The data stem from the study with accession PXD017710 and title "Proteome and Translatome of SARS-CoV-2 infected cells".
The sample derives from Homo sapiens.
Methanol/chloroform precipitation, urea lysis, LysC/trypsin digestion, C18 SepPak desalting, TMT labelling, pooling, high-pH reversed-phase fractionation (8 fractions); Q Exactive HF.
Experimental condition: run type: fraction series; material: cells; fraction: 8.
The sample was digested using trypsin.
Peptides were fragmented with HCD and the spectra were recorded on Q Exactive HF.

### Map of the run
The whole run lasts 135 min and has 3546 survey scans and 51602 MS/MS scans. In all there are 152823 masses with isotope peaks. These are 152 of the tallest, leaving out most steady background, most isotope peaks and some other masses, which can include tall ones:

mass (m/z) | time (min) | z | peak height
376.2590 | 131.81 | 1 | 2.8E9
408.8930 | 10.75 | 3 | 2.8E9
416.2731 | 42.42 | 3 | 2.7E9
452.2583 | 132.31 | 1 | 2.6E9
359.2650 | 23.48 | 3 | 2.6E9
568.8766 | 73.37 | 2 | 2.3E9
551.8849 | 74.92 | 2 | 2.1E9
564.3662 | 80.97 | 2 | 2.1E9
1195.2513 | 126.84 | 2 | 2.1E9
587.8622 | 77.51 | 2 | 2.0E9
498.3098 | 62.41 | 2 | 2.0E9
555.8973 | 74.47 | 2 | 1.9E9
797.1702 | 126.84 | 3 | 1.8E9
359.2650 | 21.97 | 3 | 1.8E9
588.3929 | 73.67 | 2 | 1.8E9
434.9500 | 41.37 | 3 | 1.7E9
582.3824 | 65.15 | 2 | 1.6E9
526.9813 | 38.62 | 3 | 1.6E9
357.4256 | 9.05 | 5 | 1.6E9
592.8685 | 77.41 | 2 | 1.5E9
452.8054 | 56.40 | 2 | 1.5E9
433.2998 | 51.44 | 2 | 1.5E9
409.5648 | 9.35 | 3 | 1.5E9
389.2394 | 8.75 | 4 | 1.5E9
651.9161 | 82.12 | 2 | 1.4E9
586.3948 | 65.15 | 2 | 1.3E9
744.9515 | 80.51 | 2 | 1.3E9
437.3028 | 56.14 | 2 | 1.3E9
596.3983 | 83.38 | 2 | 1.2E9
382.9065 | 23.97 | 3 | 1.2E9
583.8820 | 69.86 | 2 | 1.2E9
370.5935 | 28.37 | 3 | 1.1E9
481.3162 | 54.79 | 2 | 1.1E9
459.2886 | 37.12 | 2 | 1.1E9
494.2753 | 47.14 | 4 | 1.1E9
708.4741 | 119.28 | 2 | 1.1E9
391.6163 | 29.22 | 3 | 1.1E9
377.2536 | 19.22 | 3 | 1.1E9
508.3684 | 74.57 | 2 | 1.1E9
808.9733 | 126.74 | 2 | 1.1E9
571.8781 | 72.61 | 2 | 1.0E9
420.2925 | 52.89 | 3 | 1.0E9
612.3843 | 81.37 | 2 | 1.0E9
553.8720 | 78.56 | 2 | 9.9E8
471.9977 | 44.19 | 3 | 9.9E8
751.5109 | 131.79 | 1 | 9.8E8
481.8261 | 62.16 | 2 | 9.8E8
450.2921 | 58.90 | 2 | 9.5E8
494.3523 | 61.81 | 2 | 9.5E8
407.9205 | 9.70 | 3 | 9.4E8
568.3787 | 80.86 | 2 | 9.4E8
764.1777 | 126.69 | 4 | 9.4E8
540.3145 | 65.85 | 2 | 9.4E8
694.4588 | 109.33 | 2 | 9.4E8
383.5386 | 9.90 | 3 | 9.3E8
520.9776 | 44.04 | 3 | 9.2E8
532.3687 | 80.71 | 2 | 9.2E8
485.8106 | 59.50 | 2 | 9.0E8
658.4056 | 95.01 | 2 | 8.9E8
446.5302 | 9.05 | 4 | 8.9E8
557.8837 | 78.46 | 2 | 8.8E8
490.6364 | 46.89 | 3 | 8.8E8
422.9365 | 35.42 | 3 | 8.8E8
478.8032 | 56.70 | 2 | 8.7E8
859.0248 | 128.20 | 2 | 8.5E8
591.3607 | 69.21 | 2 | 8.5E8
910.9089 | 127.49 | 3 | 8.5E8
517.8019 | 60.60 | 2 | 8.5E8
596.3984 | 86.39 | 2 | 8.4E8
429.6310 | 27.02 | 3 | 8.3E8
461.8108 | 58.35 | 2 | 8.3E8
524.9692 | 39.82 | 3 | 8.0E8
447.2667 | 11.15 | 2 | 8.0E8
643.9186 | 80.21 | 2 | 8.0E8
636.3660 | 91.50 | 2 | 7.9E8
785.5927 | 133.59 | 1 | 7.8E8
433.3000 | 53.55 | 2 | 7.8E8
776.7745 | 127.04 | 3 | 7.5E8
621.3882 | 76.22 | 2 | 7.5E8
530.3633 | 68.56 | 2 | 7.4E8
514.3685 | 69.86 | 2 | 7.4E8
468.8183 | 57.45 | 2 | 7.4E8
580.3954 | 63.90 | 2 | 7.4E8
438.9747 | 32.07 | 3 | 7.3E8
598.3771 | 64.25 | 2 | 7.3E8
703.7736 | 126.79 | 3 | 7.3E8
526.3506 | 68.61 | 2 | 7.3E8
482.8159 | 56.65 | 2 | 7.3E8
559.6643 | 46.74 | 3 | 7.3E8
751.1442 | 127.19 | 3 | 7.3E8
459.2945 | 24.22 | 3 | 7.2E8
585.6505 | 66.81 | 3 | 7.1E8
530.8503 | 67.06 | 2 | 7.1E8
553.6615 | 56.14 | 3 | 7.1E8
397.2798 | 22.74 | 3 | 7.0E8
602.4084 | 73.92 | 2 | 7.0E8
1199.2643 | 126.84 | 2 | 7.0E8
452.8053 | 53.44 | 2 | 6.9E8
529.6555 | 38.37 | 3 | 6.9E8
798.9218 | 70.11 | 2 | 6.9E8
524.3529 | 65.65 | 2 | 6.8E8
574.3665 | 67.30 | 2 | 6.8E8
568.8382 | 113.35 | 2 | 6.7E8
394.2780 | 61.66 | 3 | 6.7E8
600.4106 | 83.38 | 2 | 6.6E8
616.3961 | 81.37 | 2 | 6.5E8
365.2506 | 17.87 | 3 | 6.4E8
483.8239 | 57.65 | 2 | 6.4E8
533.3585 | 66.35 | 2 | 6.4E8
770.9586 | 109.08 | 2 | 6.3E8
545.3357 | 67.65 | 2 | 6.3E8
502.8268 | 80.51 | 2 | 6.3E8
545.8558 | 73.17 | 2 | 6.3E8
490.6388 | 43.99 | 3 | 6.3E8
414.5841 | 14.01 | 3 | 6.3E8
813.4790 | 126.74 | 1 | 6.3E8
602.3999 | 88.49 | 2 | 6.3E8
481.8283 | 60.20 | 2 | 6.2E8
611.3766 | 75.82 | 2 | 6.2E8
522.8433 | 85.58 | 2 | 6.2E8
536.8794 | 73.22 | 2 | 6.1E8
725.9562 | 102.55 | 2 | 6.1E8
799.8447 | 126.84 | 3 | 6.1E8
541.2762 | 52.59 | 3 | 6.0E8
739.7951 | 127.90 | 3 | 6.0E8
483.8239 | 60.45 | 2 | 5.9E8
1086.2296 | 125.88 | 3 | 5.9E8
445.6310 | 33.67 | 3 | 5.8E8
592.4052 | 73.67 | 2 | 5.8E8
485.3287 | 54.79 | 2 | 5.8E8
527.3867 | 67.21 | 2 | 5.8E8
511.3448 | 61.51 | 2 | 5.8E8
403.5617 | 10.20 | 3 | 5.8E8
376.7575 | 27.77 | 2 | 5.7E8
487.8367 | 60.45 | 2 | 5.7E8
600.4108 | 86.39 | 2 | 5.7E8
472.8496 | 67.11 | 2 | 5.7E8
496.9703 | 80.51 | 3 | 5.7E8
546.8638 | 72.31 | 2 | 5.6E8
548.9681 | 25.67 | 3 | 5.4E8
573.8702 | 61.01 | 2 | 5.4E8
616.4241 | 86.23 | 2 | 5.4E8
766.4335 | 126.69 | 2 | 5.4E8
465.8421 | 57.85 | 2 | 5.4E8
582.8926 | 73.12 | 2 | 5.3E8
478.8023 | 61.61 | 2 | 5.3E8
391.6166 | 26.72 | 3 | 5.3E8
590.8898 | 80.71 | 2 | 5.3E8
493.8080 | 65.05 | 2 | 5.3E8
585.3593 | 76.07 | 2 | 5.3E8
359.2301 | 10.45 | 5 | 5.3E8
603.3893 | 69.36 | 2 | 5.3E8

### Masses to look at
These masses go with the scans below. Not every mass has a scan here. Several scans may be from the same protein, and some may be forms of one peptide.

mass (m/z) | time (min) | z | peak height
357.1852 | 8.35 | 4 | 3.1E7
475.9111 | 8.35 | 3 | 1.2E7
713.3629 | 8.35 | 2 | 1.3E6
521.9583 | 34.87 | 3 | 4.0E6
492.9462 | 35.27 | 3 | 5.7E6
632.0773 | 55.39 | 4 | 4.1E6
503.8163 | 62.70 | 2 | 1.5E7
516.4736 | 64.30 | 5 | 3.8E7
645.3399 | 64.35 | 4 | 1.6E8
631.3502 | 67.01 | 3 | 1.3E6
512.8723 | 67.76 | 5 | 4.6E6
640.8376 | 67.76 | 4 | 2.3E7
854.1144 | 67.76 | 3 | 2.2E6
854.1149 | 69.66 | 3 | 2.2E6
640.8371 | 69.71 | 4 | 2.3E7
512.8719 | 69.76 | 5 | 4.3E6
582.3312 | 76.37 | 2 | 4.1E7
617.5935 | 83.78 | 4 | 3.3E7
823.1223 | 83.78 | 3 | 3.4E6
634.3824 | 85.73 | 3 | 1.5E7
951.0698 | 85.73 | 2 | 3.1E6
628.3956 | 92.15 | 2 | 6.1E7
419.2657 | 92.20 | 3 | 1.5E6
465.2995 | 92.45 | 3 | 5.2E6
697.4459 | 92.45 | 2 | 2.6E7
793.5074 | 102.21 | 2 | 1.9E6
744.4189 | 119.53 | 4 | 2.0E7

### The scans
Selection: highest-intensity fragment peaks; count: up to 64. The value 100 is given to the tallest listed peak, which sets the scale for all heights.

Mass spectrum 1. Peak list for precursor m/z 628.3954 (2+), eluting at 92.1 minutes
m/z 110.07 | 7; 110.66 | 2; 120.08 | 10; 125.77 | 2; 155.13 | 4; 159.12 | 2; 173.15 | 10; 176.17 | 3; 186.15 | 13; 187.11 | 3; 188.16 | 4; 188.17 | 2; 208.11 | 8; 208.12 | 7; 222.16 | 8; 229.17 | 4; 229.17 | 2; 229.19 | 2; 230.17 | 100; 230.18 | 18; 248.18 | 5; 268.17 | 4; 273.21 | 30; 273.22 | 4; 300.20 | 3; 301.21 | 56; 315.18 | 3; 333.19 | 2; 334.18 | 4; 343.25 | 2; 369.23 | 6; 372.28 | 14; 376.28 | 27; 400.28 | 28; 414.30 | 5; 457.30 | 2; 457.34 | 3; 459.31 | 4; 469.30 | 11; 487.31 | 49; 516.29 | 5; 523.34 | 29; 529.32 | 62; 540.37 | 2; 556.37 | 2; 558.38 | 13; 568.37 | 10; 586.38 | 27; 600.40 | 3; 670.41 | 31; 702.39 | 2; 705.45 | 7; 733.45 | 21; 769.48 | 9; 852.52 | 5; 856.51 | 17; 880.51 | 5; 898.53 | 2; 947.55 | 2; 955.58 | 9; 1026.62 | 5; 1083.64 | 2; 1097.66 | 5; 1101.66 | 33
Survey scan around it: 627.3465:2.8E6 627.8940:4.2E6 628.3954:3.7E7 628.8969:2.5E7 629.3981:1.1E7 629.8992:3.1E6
Peak identities: immonium F at 120.08, int VS at 187.11, whole tag at 230.17, a1 at 273.21, b1 at 301.21, int SVF at 334.18, a2 at 372.28, y1 at 376.28, b2 at 400.28, a3 at 459.31, b3-H2O at 469.30, b3 at 487.31, y2 at 523.34, a4 at 558.38, b4-H2O at 568.37, b4 at 586.38, y3 at 670.41, a5 at 705.45, b5 at 733.45, y4 at 769.48, a6 at 852.52, y5 at 856.51, b6 at 880.51, y6 at 955.58
Proposed sequence: [TMT6plex]-AVSVFFK[TMT6plex]
Match probability: 0.99
Source protein: Monocarboxylate transporter 4 (SLC16A3, O15427)

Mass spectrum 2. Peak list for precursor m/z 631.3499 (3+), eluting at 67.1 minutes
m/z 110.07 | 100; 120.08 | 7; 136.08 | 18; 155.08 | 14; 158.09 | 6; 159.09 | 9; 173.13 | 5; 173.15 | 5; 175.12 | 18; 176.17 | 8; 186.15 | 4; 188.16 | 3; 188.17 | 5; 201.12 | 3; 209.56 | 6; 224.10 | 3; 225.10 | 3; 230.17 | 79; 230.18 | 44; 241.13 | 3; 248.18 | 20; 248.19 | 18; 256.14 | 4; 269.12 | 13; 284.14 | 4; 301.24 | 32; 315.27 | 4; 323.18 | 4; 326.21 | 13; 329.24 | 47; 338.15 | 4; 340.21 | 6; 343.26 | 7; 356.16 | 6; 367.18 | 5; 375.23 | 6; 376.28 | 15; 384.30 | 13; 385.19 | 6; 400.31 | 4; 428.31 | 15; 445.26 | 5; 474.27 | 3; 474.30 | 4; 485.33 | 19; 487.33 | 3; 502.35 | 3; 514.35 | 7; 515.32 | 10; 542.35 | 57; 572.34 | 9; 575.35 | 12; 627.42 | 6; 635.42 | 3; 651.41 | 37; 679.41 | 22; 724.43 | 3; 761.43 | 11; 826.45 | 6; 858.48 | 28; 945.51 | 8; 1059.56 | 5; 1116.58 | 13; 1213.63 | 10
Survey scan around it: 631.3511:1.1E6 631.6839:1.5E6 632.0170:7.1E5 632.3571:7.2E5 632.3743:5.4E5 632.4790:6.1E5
Peak identities: immonium H at 110.07, int PG at 155.08, y1-NH3 at 158.09, immonium W at 159.09, int TV-CO at 173.13, y1 at 175.12, int TV at 201.12, whole tag at 230.17, int PW-CO at 256.14, int PGN at 269.12, int PW at 284.14, a1 at 301.24, b1 at 329.24, b5²⁺ at 340.21, int PGNS at 356.16, int PWT-H2O at 367.18, y3 at 375.23, int PWT at 385.19, a2 at 400.31, b2 at 428.31, b8²⁺ at 474.27, y4 at 474.30, b3 at 485.33, a4 at 514.35, b4 at 542.35, y5 at 575.35, a5 at 651.41, b5 at 679.41, y6 at 761.43, y7 at 858.48, y8 at 945.51, y9 at 1059.56, y10 at 1116.58, y11 at 1213.63
Proposed sequence: [TMT6plex]-VVGGHPGNSPWTVSLR
Match probability: 0.99
Source protein: Hepatocyte growth factor-like protein (MST1, P26927)

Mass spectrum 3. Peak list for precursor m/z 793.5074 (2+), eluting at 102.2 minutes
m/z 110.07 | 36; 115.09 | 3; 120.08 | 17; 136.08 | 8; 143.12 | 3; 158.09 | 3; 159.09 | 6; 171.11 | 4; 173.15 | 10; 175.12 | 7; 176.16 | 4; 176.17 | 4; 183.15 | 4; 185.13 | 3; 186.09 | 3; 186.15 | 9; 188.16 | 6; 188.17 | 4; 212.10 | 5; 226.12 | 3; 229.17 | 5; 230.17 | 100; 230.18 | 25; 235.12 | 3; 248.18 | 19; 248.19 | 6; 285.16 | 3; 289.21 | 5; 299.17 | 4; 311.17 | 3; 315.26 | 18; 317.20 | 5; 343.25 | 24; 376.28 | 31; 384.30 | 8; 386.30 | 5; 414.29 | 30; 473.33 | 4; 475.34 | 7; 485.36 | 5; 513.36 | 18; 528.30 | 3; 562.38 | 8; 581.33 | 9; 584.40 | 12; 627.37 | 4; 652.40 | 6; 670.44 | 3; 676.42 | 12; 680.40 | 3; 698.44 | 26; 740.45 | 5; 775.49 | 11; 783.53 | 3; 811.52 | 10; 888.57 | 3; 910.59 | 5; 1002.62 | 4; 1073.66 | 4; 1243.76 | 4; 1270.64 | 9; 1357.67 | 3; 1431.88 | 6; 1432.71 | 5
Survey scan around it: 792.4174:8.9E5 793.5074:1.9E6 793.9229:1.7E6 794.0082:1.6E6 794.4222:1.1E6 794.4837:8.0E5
Peak identities: whole tag at 230.17, int VAN at 285.16, int ANI at 299.17, a1 at 315.26, b1 at 343.25, y1 at 376.28, a2 at 386.30, b2 at 414.29, y2 at 475.34, a3 at 485.36, b3 at 513.36, y3 at 562.38, b4 at 584.40, a5 at 670.44, y4 at 676.42, b5 at 698.44, y5 at 775.49, a6 at 783.53, b6 at 811.52, y6 at 888.57, b7 at 910.59, y7 at 1002.62, y8 at 1073.66, y10 at 1243.76
Proposed sequence: [TMT6plex]-IAVANIVNSVK[TMT6plex]
Match probability: 0.99
Source protein: Ferroptosis suppressor protein 1 (AIFM2, Q9BRQ8)

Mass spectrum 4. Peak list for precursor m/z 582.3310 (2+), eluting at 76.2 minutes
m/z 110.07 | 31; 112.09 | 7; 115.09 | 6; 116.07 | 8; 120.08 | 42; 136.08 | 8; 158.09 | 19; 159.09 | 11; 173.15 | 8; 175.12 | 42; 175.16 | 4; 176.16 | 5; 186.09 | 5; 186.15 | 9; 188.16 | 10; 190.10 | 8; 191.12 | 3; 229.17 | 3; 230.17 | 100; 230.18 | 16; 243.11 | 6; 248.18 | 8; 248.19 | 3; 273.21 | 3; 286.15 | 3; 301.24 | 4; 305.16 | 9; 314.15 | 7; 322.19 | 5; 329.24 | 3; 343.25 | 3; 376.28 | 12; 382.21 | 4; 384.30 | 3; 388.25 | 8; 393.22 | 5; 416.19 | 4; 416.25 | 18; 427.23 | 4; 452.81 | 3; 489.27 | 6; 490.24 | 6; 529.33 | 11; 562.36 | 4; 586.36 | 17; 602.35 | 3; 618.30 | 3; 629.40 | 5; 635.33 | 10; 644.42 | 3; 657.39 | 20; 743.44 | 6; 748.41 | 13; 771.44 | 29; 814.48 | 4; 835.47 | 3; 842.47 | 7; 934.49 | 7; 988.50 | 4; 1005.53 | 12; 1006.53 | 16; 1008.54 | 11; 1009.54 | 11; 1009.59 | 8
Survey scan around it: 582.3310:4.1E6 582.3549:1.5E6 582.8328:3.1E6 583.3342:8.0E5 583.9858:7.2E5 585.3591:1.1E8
Peak identities: immonium R-NH3 at 112.09, immonium F at 120.08, y1-NH3 at 158.09, immonium W at 159.09, y1 at 175.12, int AN at 186.09, whole tag at 230.17, int GAN at 243.11, y2-NH3 at 305.16, int GANA at 314.15, y2 at 322.19, a1 at 388.25, y3 at 393.22, b1 at 416.25, y4-NH3 at 490.24, b2 at 529.33, b3 at 586.36, y6-NH3 at 618.30, a4 at 629.40, y6 at 635.33, b4 at 657.39, a5 at 743.44, y7 at 748.41, b5 at 771.44, a6 at 814.48, b6 at 842.47
Proposed sequence: [TMT6plex]-WLGANAFR
Match probability: 0.99
Source protein: Beta-glucuronidase (GUSB, P08236)

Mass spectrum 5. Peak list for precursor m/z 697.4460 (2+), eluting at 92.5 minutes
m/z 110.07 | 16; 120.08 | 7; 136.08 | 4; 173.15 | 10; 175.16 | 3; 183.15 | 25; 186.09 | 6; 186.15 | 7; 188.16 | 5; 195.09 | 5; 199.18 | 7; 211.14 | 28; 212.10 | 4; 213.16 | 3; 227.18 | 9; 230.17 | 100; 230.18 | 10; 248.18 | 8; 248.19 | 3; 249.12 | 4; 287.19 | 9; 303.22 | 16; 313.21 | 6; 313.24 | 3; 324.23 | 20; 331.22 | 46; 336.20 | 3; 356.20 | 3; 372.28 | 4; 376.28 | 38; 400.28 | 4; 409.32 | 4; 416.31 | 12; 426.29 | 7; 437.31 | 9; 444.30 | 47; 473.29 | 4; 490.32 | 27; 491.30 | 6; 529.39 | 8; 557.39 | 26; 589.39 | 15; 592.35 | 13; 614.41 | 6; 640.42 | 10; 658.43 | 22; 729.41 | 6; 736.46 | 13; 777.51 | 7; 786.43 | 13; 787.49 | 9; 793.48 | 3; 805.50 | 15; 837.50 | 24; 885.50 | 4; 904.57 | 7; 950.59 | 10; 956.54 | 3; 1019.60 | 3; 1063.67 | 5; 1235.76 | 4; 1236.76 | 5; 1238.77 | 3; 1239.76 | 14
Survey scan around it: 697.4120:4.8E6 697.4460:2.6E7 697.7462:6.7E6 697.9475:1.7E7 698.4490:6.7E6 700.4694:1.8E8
Peak identities: immonium F at 120.08, int LI-CO at 199.18, int LI at 227.18, whole tag at 230.17, int TF at 249.12, a1 at 303.22, b1 at 331.22, y1 at 376.28, a2 at 416.31, b2-H2O at 426.29, b2 at 444.30, y2-NH3 at 473.29, y2 at 490.32, a3 at 529.39, b3 at 557.39, y3 at 589.39, b4-H2O at 640.42, b4 at 658.43, y4 at 736.46, a5 at 777.51, b5-H2O at 787.49, b5 at 805.50, y5 at 837.50, b6 at 904.57, y6 at 950.59, y7 at 1063.67
Proposed sequence: [TMT6plex]-TLITFVNK[TMT6plex]
Match probability: 0.99
Source protein: Alpha-parvin (PARVA, Q9NVD7)

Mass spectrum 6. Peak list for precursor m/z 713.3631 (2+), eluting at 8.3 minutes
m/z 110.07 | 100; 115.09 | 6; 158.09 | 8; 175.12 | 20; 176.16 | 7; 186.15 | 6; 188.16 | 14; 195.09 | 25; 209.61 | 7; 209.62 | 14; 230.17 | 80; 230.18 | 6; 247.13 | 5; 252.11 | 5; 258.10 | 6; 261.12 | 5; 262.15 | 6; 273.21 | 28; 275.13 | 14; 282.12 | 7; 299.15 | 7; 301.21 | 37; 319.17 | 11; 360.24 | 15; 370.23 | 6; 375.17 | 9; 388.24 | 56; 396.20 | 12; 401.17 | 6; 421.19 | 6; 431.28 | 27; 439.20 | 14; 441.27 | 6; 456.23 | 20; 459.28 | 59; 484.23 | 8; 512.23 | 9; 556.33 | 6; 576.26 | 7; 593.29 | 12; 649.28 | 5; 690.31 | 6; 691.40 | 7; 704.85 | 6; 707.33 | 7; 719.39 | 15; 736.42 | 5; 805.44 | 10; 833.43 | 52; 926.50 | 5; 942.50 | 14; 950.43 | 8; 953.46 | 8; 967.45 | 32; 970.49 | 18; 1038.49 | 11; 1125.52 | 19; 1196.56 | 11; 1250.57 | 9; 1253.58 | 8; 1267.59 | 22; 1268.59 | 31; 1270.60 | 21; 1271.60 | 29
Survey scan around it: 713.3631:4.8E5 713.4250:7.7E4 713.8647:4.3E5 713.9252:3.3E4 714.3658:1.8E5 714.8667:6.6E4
Peak identities: immonium H at 110.07, y1-NH3 at 158.09, y1 at 175.12, int HG at 195.09, whole tag at 230.17, int HH-CO at 247.13, int NH at 252.11, int PY at 261.12, y2 at 262.15, a1 at 273.21, int HH at 275.13, int HGS at 282.12, b1 at 301.21, y3 at 319.17, a2 at 360.24, b2-H2O at 370.23, int PYN at 375.17, b2 at 388.24, a3 at 431.28, y4-NH3 at 439.20, b3-H2O at 441.27, y4 at 456.23, b3 at 459.28, y8²⁺ at 484.23, int PYNH at 512.23, b4 at 556.33, y5-NH3 at 576.26, y5 at 593.29, int PYNHH at 649.28, y6-NH3 at 690.31, a5 at 691.40, precursor-NH3²⁺ at 704.85, y6 at 707.33, b5 at 719.39, a6 at 805.44, b6 at 833.43, a7 at 942.50, y8-NH3 at 950.43, b7-NH3 at 953.46, y8 at 967.45, b7 at 970.49, y9 at 1038.49, y10 at 1125.52
Proposed sequence: [TMT6plex]-ASAPYNHHGSR
Match probability: 0.99
Source protein: Cleavage and polyadenylation specificity factor subunit 7 (CPSF7, Q8N684)

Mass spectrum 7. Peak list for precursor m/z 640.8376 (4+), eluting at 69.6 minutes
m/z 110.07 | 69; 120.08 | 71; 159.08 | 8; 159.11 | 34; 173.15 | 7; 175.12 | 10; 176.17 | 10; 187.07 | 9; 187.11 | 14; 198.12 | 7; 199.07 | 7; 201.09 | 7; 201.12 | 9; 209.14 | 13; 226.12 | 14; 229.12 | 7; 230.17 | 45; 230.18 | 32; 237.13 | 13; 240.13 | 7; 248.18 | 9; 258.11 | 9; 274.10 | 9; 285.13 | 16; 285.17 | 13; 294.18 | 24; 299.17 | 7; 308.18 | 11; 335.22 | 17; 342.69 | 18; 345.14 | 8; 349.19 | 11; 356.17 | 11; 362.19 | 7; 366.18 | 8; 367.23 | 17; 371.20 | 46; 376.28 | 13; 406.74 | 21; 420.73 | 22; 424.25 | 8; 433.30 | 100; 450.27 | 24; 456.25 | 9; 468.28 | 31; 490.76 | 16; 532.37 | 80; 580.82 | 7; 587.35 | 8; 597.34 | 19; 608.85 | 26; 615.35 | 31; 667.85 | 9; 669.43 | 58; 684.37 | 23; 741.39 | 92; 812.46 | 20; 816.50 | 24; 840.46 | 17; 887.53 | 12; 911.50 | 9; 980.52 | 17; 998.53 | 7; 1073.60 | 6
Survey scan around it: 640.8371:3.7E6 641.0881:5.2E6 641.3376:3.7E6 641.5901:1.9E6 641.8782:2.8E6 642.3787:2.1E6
Peak identities: immonium H at 110.07, immonium F at 120.08, int AS at 159.08, int SV-CO at 159.11, int GE at 187.07, int SV at 187.11, int EA at 201.09, int VE-CO at 201.12, int HV-CO at 209.14, int S[Dehydrated]GV at 226.12, int VE at 229.12, whole tag at 230.17, int HV at 237.13, int GEA at 258.11, int SGE at 274.10, int FH at 285.13, b3-H2O²⁺ at 299.17, b3²⁺ at 308.18, y4²⁺ at 335.22, b4²⁺ at 342.69, int SGEA at 345.14, int AFH at 356.17, b5-H2O²⁺ at 362.19, b1 at 367.23, b5²⁺ at 371.20, y1 at 376.28, b6²⁺ at 420.73, y2 at 433.30, b2-H2O at 450.27, b7²⁺ at 456.25, b2 at 468.28, b8-H2O²⁺ at 490.76, y3 at 532.37, y9²⁺ at 580.82, a3 at 587.35, b3-H2O at 597.34, b3 at 615.35, y11²⁺ at 667.85, y4 at 669.43, b4 at 684.37, b5 at 741.39, a6 at 812.46, y5 at 816.50, b6 at 840.46, y6 at 887.53, b7 at 911.50, b8-H2O at 980.52, b8 at 998.53, y8 at 1073.60
Proposed sequence: [TMT6plex]-HTFS[Dehydrated]GVASVESSSGEAFHVGK[TMT6plex]
Match probability: 0.90
Source protein: Alpha-2-HS-glycoprotein (AHSG, P12763, Bos taurus), a common contaminant

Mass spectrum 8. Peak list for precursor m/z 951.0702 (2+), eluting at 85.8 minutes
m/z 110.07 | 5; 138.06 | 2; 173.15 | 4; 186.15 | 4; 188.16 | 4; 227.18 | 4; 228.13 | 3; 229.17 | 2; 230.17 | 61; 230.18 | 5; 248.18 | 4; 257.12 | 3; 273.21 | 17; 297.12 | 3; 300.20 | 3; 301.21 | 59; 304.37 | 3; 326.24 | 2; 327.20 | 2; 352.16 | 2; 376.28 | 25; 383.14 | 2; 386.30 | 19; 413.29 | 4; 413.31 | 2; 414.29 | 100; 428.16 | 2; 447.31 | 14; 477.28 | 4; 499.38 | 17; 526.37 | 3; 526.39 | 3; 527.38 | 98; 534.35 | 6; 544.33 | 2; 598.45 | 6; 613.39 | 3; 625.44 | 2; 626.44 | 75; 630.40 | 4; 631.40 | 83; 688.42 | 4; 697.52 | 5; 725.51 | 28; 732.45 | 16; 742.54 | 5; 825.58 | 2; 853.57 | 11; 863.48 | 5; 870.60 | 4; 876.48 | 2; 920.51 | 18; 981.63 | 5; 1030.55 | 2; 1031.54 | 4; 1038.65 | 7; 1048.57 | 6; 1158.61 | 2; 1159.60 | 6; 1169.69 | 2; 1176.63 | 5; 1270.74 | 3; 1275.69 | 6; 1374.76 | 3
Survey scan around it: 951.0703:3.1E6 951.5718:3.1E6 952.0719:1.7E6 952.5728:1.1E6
Peak identities: int LI at 227.18, int VQ at 228.13, whole tag at 230.17, int QQ at 257.12, a1 at 273.21, b1 at 301.21, int LIV at 326.24, int VVQ at 327.20, y1 at 376.28, a2 at 386.30, b2 at 414.29, y2 at 447.31, a3 at 499.38, b3 at 527.38, y3 at 534.35, a4 at 598.45, y4-H2O at 613.39, b4 at 626.44, y4 at 631.40, a5 at 697.52, b5 at 725.51, y5 at 732.45, a6 at 825.58, b6 at 853.57, y6 at 863.48, y7 at 920.51, b7 at 981.63, y8-H2O at 1030.55, y8-NH3 at 1031.54, b8 at 1038.65, y8 at 1048.57, y9-H2O at 1158.61, y9-NH3 at 1159.60, b9 at 1169.69, y9 at 1176.63, b10 at 1270.74, y10 at 1275.69, y11 at 1374.76
Proposed sequence: [TMT6plex]-ALIVVQQGMTPSAK[TMT6plex]
Match probability: 0.99
Source protein: DNA-directed RNA polymerases I, II, and III subunit RPABC1 (POLR2E, P19388)

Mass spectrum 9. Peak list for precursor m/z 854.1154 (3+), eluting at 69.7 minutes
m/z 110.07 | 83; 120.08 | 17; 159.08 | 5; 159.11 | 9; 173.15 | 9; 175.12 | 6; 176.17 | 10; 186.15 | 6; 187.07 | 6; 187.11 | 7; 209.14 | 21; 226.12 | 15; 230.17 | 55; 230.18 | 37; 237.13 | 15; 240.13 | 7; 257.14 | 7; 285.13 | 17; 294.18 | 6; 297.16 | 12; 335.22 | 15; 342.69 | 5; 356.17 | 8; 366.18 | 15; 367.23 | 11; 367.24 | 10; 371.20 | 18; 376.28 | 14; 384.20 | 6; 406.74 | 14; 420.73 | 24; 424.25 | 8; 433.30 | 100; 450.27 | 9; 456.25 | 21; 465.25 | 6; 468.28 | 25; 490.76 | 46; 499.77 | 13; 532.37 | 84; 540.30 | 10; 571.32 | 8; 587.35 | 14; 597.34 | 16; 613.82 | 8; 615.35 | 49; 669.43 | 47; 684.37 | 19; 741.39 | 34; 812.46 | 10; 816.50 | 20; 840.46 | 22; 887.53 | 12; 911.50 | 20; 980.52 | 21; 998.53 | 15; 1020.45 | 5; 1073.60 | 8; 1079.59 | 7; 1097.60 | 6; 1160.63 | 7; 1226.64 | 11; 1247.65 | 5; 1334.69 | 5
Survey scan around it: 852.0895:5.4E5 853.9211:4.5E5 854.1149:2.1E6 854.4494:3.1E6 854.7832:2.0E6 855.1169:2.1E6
The same neutral mass as scan 7, in a different charge state and at about the same time. Recurring here: scan 7's y1, y2, y3, y4, y4²⁺, y5, y6 and y8.
Peak identities: immonium H at 110.07, immonium F at 120.08, int AS at 159.08, int SV-CO at 159.11, int GE at 187.07, int SV at 187.11, int HV-CO at 209.14, int S[Dehydrated]GV at 226.12, whole tag at 230.17, int HV at 237.13, int FH-CO at 257.14, int FH at 285.13, int S[Dehydrated]GVA at 297.16, y4²⁺ at 335.22, b4²⁺ at 342.69, int AFH at 356.17, b1 at 367.23, b5²⁺ at 371.20, y1 at 376.28, int FHV at 384.20, b6²⁺ at 420.73, y2 at 433.30, b2-H2O at 450.27, b7²⁺ at 456.25, b2 at 468.28, b8-H2O²⁺ at 490.76, b8²⁺ at 499.77, y3 at 532.37, b9-H2O²⁺ at 540.30, a3 at 587.35, b3-H2O at 597.34, b10²⁺ at 613.82, b3 at 615.35, y4 at 669.43, b4 at 684.37, b5 at 741.39, a6 at 812.46, y5 at 816.50, b6 at 840.46, y6 at 887.53, b7 at 911.50, b8-H2O at 980.52, b8 at 998.53, y8 at 1073.60, b9-H2O at 1079.59, b9 at 1097.60, y9 at 1160.63, b10 at 1226.64, y10 at 1247.65, y11 at 1334.69
Proposed sequence: [TMT6plex]-HTFS[Dehydrated]GVASVESSSGEAFHVGK[TMT6plex]
Match probability: 0.90
Source protein: Alpha-2-HS-glycoprotein (AHSG, P12763, Bos taurus), a common contaminant

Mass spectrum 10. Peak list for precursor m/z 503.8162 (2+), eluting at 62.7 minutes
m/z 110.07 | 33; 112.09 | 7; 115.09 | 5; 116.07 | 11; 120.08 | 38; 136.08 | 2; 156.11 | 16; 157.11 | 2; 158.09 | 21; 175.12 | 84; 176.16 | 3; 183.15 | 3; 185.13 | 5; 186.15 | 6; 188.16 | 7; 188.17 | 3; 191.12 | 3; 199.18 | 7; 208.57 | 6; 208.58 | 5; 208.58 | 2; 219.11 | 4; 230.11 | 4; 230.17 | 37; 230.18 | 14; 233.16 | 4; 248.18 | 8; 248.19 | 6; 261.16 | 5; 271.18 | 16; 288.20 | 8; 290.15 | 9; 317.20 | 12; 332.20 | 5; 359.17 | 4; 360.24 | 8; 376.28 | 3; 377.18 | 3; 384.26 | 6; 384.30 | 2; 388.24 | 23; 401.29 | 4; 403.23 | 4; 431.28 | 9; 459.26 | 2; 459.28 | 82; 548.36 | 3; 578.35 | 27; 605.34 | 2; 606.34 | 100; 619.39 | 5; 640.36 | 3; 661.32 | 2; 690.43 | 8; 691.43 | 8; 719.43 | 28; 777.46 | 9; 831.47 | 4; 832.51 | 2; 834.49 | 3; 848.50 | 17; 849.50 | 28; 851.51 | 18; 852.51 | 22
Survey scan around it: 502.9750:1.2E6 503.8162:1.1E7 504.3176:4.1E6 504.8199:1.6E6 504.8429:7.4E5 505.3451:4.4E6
Peak identities: immonium R-NH3 at 112.09, immonium F at 120.08, y1-H2O at 157.11, y1-NH3 at 158.09, y1 at 175.12, int AF-CO at 191.12, int AF at 219.11, whole tag at 230.17, int FL-CO at 233.16, int FL at 261.16, y2-NH3 at 271.18, y2 at 288.20, int AAF at 290.15, b1 at 317.20, int AFL at 332.20, a2 at 360.24, y3-NH3 at 384.26, b2 at 388.24, y3 at 401.29, int AAFL at 403.23, a3 at 431.28, b3 at 459.28, y4 at 548.36, a4 at 578.35, b4 at 606.34, y5 at 619.39, y6 at 690.43, a5 at 691.43, b5 at 719.43, b6 at 832.51
Proposed sequence: [TMT6plex]-SAAFLLR
Match probability: 0.99
Source protein: Beta-glucuronidase (GUSB, P08236) (or a close relative)

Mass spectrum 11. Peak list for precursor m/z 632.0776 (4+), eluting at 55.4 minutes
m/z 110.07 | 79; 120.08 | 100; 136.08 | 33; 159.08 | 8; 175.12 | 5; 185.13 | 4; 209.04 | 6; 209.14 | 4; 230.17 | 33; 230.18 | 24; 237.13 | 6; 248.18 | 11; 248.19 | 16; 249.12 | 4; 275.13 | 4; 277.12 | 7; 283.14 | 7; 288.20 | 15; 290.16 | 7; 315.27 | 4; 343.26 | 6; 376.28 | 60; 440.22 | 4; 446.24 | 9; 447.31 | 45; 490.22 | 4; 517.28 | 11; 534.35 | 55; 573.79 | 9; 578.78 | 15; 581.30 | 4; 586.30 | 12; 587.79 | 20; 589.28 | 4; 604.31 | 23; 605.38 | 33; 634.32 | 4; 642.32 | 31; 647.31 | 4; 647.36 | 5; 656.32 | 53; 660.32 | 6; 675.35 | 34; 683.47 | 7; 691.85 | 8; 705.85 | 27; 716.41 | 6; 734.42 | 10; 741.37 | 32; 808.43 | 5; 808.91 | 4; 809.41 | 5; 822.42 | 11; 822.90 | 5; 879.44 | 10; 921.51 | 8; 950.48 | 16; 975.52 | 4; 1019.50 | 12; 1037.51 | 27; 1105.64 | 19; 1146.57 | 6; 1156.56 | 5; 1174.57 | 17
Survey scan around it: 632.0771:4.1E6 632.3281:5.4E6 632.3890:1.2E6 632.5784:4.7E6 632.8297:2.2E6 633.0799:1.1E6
Peak identities: immonium H at 110.07, immonium F at 120.08, immonium Y at 136.08, int AS at 159.08, int HV-CO at 209.14, whole tag at 230.17, int HV at 237.13, int FE-CO at 249.12, int HH at 275.13, int FE at 277.12, y1 at 376.28, b2 at 446.24, y2 at 447.31, b3 at 517.28, y3 at 534.35, b10-H2O²⁺ at 578.78, b4-H2O at 586.30, b10²⁺ at 587.79, b4 at 604.31, y4 at 605.38, b11-H2O²⁺ at 647.31, a5 at 647.36, b11²⁺ at 656.32, b5 at 675.35, b12²⁺ at 705.85, y5-H2O at 716.41, y5 at 734.42, b13²⁺ at 741.37, b6 at 822.42, b14²⁺ at 822.90, b7 at 879.44, b8 at 950.48, b9-H2O at 1019.50, b9 at 1037.51, a10 at 1146.57, b10-H2O at 1156.56, b10 at 1174.57
Proposed sequence: [TMT6plex]-SEASAFGASHHVAYFEASAK[TMT6plex]
Match probability: 0.99
Source protein: Ras-related protein R-Ras (RRAS, P10301)

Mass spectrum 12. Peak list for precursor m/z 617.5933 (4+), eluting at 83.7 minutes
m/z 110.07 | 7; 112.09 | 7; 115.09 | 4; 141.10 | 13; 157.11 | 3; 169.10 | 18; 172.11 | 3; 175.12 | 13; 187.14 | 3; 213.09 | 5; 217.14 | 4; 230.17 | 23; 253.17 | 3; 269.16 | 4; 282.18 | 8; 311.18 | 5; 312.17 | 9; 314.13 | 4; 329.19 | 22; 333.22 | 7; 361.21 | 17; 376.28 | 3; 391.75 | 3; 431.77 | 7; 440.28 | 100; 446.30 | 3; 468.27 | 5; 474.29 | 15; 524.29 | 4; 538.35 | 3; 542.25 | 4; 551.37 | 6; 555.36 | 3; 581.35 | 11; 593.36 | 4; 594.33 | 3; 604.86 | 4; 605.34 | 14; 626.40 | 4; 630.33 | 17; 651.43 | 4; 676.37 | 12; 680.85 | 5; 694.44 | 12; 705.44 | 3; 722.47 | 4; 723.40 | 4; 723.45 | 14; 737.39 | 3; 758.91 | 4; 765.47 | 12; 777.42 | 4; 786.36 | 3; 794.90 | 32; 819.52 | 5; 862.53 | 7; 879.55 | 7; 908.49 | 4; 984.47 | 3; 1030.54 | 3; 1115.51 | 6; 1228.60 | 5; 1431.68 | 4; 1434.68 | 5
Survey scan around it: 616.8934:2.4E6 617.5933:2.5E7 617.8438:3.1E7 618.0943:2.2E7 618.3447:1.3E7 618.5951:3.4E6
Peak identities: immonium R-NH3 at 112.09, int PA-CO at 141.10, y1-H2O at 157.11, int PA at 169.10, y1 at 175.12, int PD at 213.09, whole tag at 230.17, int PAL at 282.18, y3-H2O at 311.18, y3-NH3 at 312.17, int PDT at 314.13, y3 at 329.19, a1 at 333.22, b1 at 361.21, y7²⁺ at 391.75, y8-NH3²⁺ at 431.77, y8²⁺ at 440.28, a2 at 446.30, y4-NH3 at 468.27, b2 at 474.29, b7²⁺ at 524.29, int PDTLD at 542.25, int PALLR at 551.37, y5-NH3 at 581.35, y11²⁺ at 604.86, b3 at 605.34, b9²⁺ at 630.33, b4 at 676.37, b10²⁺ at 680.85, y6-NH3 at 694.44, b11²⁺ at 737.39, y7-NH3 at 765.47, b5 at 777.42, b12²⁺ at 794.90, y8-NH3 at 862.53, y8 at 879.55, b7-NH3 at 1030.54
Proposed sequence: [TMT6plex]-MIMATNRPDTLDPALLRPGR
Match probability: 0.99
Source protein: 26S proteasome regulatory subunit 10B (PSMC6, P62333)

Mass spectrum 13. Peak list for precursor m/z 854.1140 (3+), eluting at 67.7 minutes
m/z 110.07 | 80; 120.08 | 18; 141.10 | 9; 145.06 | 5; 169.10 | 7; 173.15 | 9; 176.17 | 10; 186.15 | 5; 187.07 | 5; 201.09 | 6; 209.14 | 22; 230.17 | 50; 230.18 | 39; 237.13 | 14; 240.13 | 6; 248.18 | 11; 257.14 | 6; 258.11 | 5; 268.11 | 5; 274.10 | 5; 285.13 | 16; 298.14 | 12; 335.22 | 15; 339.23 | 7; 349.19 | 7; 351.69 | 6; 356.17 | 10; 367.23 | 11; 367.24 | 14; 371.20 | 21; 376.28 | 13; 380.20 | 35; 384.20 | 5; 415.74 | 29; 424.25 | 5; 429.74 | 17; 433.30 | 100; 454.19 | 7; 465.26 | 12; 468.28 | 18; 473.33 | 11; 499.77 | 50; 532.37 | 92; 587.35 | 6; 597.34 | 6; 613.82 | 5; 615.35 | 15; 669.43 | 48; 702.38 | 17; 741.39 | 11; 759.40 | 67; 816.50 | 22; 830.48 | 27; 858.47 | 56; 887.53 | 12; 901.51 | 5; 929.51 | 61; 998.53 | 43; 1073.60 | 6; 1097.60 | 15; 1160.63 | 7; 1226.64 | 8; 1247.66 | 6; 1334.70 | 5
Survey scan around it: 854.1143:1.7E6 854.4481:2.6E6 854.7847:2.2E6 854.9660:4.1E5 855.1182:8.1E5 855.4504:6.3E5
The same neutral mass as scan 7, at another charge, but 2 min earlier. A modification may sit on another residue here, which would move the fragments between the two sites. Recurring here: scan 7's y1, y2, y3, y4, y4²⁺, y5, y6 and y8.
Peak identities: immonium H at 110.07, immonium F at 120.08, int S[Dehydrated]V-CO at 141.10, int SG at 145.06, int S[Dehydrated]V at 169.10, int GE at 187.07, int EA at 201.09, int HV-CO at 209.14, whole tag at 230.17, int HV at 237.13, int VAS[Dehydrated] at 240.13, int FH-CO at 257.14, int GEA at 258.11, int SGE at 274.10, int FH at 285.13, int S[Dehydrated]VE at 298.14, y4²⁺ at 335.22, a1 at 339.23, b4²⁺ at 351.69, int AFH at 356.17, b1 at 367.23, b5-H2O²⁺ at 371.20, y1 at 376.28, b5²⁺ at 380.20, int FHV at 384.20, b6²⁺ at 429.74, y2 at 433.30, b7²⁺ at 465.26, b2 at 468.28, b8²⁺ at 499.77, y3 at 532.37, a3 at 587.35, b3-H2O at 597.34, b10²⁺ at 613.82, b3 at 615.35, y4 at 669.43, b4 at 702.38, b5-H2O at 741.39, b5 at 759.40, y5 at 816.50, a6 at 830.48, b6 at 858.47, y6 at 887.53, a7 at 901.51, b7 at 929.51, b8 at 998.53, y8 at 1073.60, b9 at 1097.60, y9 at 1160.63, b10 at 1226.64, y10 at 1247.66, y11 at 1334.70
Proposed sequence: [TMT6plex]-HTFSGVAS[Dehydrated]VESSSGEAFHVGK[TMT6plex]
Match probability: 0.90
Source protein: Alpha-2-HS-glycoprotein (AHSG, P12763, Bos taurus), a common contaminant

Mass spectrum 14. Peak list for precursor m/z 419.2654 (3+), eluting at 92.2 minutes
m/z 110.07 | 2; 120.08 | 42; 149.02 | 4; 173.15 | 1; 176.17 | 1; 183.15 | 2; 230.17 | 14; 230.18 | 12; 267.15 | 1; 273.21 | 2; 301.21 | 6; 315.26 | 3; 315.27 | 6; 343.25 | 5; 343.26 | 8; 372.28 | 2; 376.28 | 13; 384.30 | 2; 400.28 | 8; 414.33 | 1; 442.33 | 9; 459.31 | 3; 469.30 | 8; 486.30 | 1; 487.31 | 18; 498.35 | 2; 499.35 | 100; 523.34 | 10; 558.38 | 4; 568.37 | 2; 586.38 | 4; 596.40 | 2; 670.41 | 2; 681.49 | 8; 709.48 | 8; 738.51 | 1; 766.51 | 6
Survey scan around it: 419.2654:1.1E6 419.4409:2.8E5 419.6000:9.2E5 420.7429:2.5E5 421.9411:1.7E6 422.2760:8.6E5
Same neutral mass as scan 1, in a different charge state and at about the same time. Recurring here: scan 1's b1, b2, b3, b4, y1, y2 and y3.
Peak identities: immonium F at 120.08, whole tag at 230.17, a1 at 273.21, b1 at 301.21, a2 at 372.28, y1 at 376.28, b2 at 400.28, a3 at 459.31, b3-H2O at 469.30, b3 at 487.31, y2 at 523.34, a4 at 558.38, b4-H2O at 568.37, b4 at 586.38, y3 at 670.41
Proposed sequence: [TMT6plex]-AVSVFFK[TMT6plex]
Match probability: 0.99
Source protein: Monocarboxylate transporter 4 (SLC16A3, O15427)

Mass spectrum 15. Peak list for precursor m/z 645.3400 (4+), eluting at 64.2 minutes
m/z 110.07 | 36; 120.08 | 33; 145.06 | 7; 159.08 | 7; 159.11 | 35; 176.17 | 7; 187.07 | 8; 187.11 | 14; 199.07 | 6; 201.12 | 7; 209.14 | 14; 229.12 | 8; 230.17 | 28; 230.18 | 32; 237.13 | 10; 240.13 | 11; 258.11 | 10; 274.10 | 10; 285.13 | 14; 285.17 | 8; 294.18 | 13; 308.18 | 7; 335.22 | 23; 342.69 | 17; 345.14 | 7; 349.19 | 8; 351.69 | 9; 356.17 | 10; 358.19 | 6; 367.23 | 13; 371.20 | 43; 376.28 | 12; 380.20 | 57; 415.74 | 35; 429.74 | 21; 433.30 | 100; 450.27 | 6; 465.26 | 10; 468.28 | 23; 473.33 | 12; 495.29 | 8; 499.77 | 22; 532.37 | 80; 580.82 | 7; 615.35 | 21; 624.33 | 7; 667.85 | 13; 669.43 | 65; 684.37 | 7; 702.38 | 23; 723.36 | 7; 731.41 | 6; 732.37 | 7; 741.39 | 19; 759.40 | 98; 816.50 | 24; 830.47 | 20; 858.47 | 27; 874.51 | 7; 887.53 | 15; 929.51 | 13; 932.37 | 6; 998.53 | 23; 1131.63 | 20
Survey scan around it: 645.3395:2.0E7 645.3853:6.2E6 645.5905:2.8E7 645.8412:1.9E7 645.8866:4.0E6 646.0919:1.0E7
Against scan 9, this peptide measures about 18.01 Da heavier. Shared peaks include scan 9's b3, y1, y2, y3, y4, y4²⁺, y5 and y6. Moved by the same mass, divided by the ion's charge: that scan's b4 to 702.38, b4²⁺ to 351.69, b5 to 759.40, b5²⁺ to 380.20, b6 to 858.47.
Peak identities: immonium H at 110.07, immonium F at 120.08, int SG at 145.06, int AS at 159.08, int SV-CO at 159.11, int GE at 187.07, int SV at 187.11, int VE-CO at 201.12, int HV-CO at 209.14, int VE at 229.12, whole tag at 230.17, int HV at 237.13, int GEA at 258.11, int SGE at 274.10, int FH at 285.13, b3²⁺ at 308.18, y4²⁺ at 335.22, b4-H2O²⁺ at 342.69, int SGEA at 345.14, b4²⁺ at 351.69, int AFH at 356.17, b1 at 367.23, b5-H2O²⁺ at 371.20, y1 at 376.28, b5²⁺ at 380.20, b6²⁺ at 429.74, y2 at 433.30, b2-H2O at 450.27, b7²⁺ at 465.26, b2 at 468.28, b8-H2O²⁺ at 499.77, y3 at 532.37, y9²⁺ at 580.82, b3 at 615.35, y10²⁺ at 624.33, y11²⁺ at 667.85, y4 at 669.43, b4-H2O at 684.37, b4 at 702.38, y12-H2O²⁺ at 723.36, a5 at 731.41, y12²⁺ at 732.37, b5-H2O at 741.39, b5 at 759.40, y5 at 816.50, a6 at 830.47, b6 at 858.47, y6 at 887.53, b7 at 929.51, b8-H2O at 998.53
Proposed sequence: [TMT6plex]-HTFSGVASVESSSGEAFHVGK[TMT6plex]
Match probability: 0.99
Source protein: Alpha-2-HS-glycoprotein (AHSG, P12763, Bos taurus), a common contaminant

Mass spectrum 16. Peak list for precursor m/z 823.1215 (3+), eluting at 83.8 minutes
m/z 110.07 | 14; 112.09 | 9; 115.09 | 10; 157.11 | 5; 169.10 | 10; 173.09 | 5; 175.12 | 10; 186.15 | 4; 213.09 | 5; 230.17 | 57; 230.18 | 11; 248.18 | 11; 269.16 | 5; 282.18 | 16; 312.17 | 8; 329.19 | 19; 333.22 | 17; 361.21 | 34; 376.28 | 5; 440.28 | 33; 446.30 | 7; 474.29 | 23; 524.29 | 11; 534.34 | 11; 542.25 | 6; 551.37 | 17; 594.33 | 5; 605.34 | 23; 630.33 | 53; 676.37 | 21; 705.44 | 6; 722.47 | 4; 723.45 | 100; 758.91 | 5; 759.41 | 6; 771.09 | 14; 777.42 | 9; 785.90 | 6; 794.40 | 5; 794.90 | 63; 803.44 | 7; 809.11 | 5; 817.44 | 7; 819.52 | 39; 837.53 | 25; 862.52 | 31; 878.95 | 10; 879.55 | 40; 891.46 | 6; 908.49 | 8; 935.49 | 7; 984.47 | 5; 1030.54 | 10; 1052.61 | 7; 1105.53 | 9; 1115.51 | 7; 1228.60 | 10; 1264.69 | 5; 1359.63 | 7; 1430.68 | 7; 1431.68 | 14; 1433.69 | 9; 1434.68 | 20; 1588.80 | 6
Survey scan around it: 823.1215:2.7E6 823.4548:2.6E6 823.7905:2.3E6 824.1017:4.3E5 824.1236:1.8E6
Same neutral mass as scan 12, at another charge and at about the same time. Shared peaks include that scan's b5, b7²⁺, b9²⁺, b12²⁺, y1, y3, y8 and y8²⁺.
Peak identities: immonium R-NH3 at 112.09, y1-H2O at 157.11, int PA at 169.10, int AT at 173.09, y1 at 175.12, int PD at 213.09, whole tag at 230.17, int PAL at 282.18, y3-NH3 at 312.17, y3 at 329.19, a1 at 333.22, b1 at 361.21, y8²⁺ at 440.28, a2 at 446.30, b2 at 474.29, b7²⁺ at 524.29, int PDTLD at 542.25, int PALLR at 551.37, b3 at 605.34, b9²⁺ at 630.33, b4 at 676.37, b5-H2O at 759.41, b5 at 777.42, b12-H2O²⁺ at 785.90, b12²⁺ at 794.90, precursor-NH3³⁺ at 817.44, y8-NH3 at 862.52, b14²⁺ at 878.95, y8 at 879.55, b6 at 891.46, b15²⁺ at 935.49, b7-NH3 at 1030.54, b12 at 1588.80
Proposed sequence: [TMT6plex]-MIMATNRPDTLDPALLRPGR
Match probability: 0.99
Source protein: 26S proteasome regulatory subunit 10B (PSMC6, P62333)

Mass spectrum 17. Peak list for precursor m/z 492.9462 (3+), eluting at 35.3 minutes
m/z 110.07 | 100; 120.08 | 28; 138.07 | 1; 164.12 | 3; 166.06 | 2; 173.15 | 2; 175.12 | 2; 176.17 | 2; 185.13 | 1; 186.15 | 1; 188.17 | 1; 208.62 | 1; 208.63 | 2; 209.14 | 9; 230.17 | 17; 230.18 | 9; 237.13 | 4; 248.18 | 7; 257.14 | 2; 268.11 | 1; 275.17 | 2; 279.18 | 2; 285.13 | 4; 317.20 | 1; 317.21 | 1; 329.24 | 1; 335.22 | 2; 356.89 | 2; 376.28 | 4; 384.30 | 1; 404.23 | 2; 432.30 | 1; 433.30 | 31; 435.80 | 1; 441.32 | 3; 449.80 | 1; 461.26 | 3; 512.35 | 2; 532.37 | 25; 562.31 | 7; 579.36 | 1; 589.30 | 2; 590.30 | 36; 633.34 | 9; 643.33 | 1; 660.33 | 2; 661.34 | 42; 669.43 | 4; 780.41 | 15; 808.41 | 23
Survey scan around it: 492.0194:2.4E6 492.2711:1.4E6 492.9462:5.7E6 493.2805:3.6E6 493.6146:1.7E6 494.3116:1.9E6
Compared with scan 15, the neutral mass is about 1101.51 Da lighter. Recurring here: scan 15's y1, y2, y3, y4 and y4²⁺.
Peak identities: immonium H at 110.07, immonium F at 120.08, int HV-CO at 209.14, whole tag at 230.17, int HV at 237.13, int FH-CO at 257.14, int FH at 285.13, b1 at 317.20, y4²⁺ at 335.22, y1 at 376.28, b2 at 404.23, y2 at 433.30, b3 at 461.26, y3 at 532.37, a4 at 562.31, b4 at 590.30, a5 at 633.34, b5-H2O at 643.33, b5 at 661.34, y4 at 669.43, a6 at 780.41, b6 at 808.41
Proposed sequence: [TMT6plex]-SSGEAFHVGK[TMT6plex]
Match probability: 0.99
Source protein: Alpha-2-HS-glycoprotein (AHSG, P12763, Bos taurus), a common contaminant

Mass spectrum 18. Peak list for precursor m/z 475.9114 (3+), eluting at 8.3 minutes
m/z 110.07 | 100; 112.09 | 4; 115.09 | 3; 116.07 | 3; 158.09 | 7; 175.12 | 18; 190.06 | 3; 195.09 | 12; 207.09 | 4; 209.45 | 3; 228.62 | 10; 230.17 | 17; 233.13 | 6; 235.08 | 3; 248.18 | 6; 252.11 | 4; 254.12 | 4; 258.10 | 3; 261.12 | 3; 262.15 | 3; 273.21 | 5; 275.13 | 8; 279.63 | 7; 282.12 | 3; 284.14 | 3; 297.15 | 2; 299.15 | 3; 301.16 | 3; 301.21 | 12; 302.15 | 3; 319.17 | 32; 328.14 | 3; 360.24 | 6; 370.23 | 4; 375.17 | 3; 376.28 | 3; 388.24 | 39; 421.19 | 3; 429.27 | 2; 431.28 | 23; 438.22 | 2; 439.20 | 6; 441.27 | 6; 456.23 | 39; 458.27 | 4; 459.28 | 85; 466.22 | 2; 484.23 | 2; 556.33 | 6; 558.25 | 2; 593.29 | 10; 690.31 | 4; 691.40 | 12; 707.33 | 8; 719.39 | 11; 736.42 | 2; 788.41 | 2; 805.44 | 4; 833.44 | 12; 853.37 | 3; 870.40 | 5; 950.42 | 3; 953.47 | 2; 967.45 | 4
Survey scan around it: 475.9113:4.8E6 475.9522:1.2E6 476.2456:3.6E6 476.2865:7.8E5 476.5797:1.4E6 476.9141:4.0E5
Same neutral mass as scan 6, in a different charge state and at about the same time. Recurring here: that scan's y1, y2, y3, y4, y5, y6, y8 and y8²⁺.
Peak identities: immonium H at 110.07, immonium R-NH3 at 112.09, y1-NH3 at 158.09, y1 at 175.12, int HG at 195.09, y4²⁺ at 228.62, whole tag at 230.17, int PY-CO at 233.13, int NH at 252.11, int PY at 261.12, y2 at 262.15, a1 at 273.21, int HH at 275.13, int HGS at 282.12, y5²⁺ at 297.15, y3-H2O at 301.16, b1 at 301.21, y3-NH3 at 302.15, y3 at 319.17, a2 at 360.24, b2-H2O at 370.23, int PYN at 375.17, b2 at 388.24, a3 at 431.28, y4-H2O at 438.22, y4-NH3 at 439.20, b3-H2O at 441.27, y4 at 456.23, b3 at 459.28, y8²⁺ at 484.23, b4 at 556.33, y5 at 593.29, y6-NH3 at 690.31, a5 at 691.40, y6 at 707.33, b5 at 719.39, a6 at 805.44, b6 at 833.44, y7-NH3 at 853.37, y7 at 870.40, y8-NH3 at 950.42, b7-NH3 at 953.47, y8 at 967.45
Proposed sequence: [TMT6plex]-ASAPYNHHGSR
Match probability: 0.99
Source protein: Cleavage and polyadenylation specificity factor subunit 7 (CPSF7, Q8N684)

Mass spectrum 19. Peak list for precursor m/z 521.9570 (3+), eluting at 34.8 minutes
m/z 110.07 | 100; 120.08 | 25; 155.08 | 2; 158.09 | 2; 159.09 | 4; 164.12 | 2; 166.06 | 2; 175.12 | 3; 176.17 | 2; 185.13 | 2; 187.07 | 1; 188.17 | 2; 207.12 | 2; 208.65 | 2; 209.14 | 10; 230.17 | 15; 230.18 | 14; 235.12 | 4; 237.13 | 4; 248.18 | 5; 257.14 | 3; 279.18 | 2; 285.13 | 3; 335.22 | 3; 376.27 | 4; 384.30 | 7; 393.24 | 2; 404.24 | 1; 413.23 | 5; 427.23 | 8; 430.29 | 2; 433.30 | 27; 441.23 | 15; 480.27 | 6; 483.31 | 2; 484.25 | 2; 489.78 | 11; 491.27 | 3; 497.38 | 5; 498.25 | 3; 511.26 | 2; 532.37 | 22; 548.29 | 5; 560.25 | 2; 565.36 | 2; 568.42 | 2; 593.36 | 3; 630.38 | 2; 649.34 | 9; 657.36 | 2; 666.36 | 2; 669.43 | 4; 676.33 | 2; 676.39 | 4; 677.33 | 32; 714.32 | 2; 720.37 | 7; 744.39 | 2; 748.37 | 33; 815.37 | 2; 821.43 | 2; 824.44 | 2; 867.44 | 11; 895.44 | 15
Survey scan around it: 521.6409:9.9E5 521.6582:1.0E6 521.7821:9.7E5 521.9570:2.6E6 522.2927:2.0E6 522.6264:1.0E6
Compared with scan 17, this peptide measures about 87.03 Da heavier. Recurring here: scan 17's b2, y1, y2, y3, y4 and y4²⁺. Moved by the same mass: scan 17's b3 to 548.29 (b4 here), b4 to 677.33 (b5 here), b5 to 748.37 (b6 here), b6 to 895.44 (b7 here).
Peak identities: immonium H at 110.07, immonium F at 120.08, int GE at 187.07, int HV-CO at 209.14, whole tag at 230.17, int HV at 237.13, int FH-CO at 257.14, int FH at 285.13, y4²⁺ at 335.22, y1 at 376.27, b2 at 404.24, y2 at 433.30, b3 at 491.27, y3 at 532.37, b4 at 548.29, a5 at 649.34, y4 at 669.43, b5 at 677.33, a6 at 720.37, b6 at 748.37, a7 at 867.44, b7 at 895.44
Proposed sequence: [TMT6plex]-SSSGEAFHVGK[TMT6plex]
Match probability: 0.99
Source protein: Alpha-2-HS-glycoprotein (AHSG, P12763, Bos taurus), a common contaminant

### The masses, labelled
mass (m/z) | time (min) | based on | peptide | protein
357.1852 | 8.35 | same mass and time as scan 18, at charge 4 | [TMT6plex]-ASAPYNHHGSR | CPSF7
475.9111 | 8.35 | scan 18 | [TMT6plex]-ASAPYNHHGSR | CPSF7
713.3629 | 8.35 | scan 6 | [TMT6plex]-ASAPYNHHGSR | CPSF7
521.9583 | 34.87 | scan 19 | [TMT6plex]-SSSGEAFHVGK[TMT6plex] | AHSG of Bos taurus, a contaminant
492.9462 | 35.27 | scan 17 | [TMT6plex]-SSGEAFHVGK[TMT6plex] | AHSG of Bos taurus, a contaminant
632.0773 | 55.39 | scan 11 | [TMT6plex]-SEASAFGASHHVAYFEASAK[TMT6plex] | RRAS
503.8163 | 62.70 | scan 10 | [TMT6plex]-SAAFLLR | GUSB (or a close relative)
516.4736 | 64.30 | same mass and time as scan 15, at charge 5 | [TMT6plex]-HTFSGVASVESSSGEAFHVGK[TMT6plex] | AHSG of Bos taurus, a contaminant
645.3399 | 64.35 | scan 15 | [TMT6plex]-HTFSGVASVESSSGEAFHVGK[TMT6plex] | AHSG of Bos taurus, a contaminant
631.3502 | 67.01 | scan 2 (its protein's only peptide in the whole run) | [TMT6plex]-VVGGHPGNSPWTVSLR | MST1 (rests on one peptide)
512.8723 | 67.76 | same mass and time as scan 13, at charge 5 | [TMT6plex]-HTFSGVAS[Dehydrated]VESSSGEAFHVGK[TMT6plex] | AHSG of Bos taurus, a contaminant
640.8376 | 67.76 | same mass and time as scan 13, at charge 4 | [TMT6plex]-HTFSGVAS[Dehydrated]VESSSGEAFHVGK[TMT6plex] | AHSG of Bos taurus, a contaminant
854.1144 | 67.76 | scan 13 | [TMT6plex]-HTFSGVAS[Dehydrated]VESSSGEAFHVGK[TMT6plex] | AHSG of Bos taurus, a contaminant
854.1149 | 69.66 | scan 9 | [TMT6plex]-HTFS[Dehydrated]GVASVESSSGEAFHVGK[TMT6plex] | AHSG of Bos taurus, a contaminant
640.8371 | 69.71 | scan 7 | [TMT6plex]-HTFS[Dehydrated]GVASVESSSGEAFHVGK[TMT6plex] | AHSG of Bos taurus, a contaminant
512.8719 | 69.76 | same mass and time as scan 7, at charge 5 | [TMT6plex]-HTFS[Dehydrated]GVASVESSSGEAFHVGK[TMT6plex] | AHSG of Bos taurus, a contaminant
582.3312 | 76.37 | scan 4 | [TMT6plex]-WLGANAFR | GUSB
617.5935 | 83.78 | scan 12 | [TMT6plex]-MIMATNRPDTLDPALLRPGR | PSMC6
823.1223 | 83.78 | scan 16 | [TMT6plex]-MIMATNRPDTLDPALLRPGR | PSMC6
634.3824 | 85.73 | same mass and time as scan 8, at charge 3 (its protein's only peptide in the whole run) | [TMT6plex]-ALIVVQQGMTPSAK[TMT6plex] | POLR2E (rests on one peptide)
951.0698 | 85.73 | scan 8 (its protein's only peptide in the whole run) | [TMT6plex]-ALIVVQQGMTPSAK[TMT6plex] | POLR2E (rests on one peptide)
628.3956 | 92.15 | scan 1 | [TMT6plex]-AVSVFFK[TMT6plex] | SLC16A3
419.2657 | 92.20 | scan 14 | [TMT6plex]-AVSVFFK[TMT6plex] | SLC16A3
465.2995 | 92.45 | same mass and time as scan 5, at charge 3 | [TMT6plex]-TLITFVNK[TMT6plex] | PARVA
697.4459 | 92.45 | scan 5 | [TMT6plex]-TLITFVNK[TMT6plex] | PARVA
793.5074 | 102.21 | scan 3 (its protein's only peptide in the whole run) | [TMT6plex]-IAVANIVNSVK[TMT6plex] | AIFM2 (rests on one peptide)
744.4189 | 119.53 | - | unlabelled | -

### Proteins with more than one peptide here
- Scans 4 and 10: 2 peptides of Beta-glucuronidase (GUSB, P08236). These scans cover residues 375-382 and 617-623 of its 651 residues. 1 of the peptides could also come from a close relative.
- Scans 7, 9, 13, 15, 17 and 19: 3 peptides of Alpha-2-HS-glycoprotein (AHSG, P12763, Bos taurus), a common contaminant. These scans cover residues 313-333 of its 359 residues.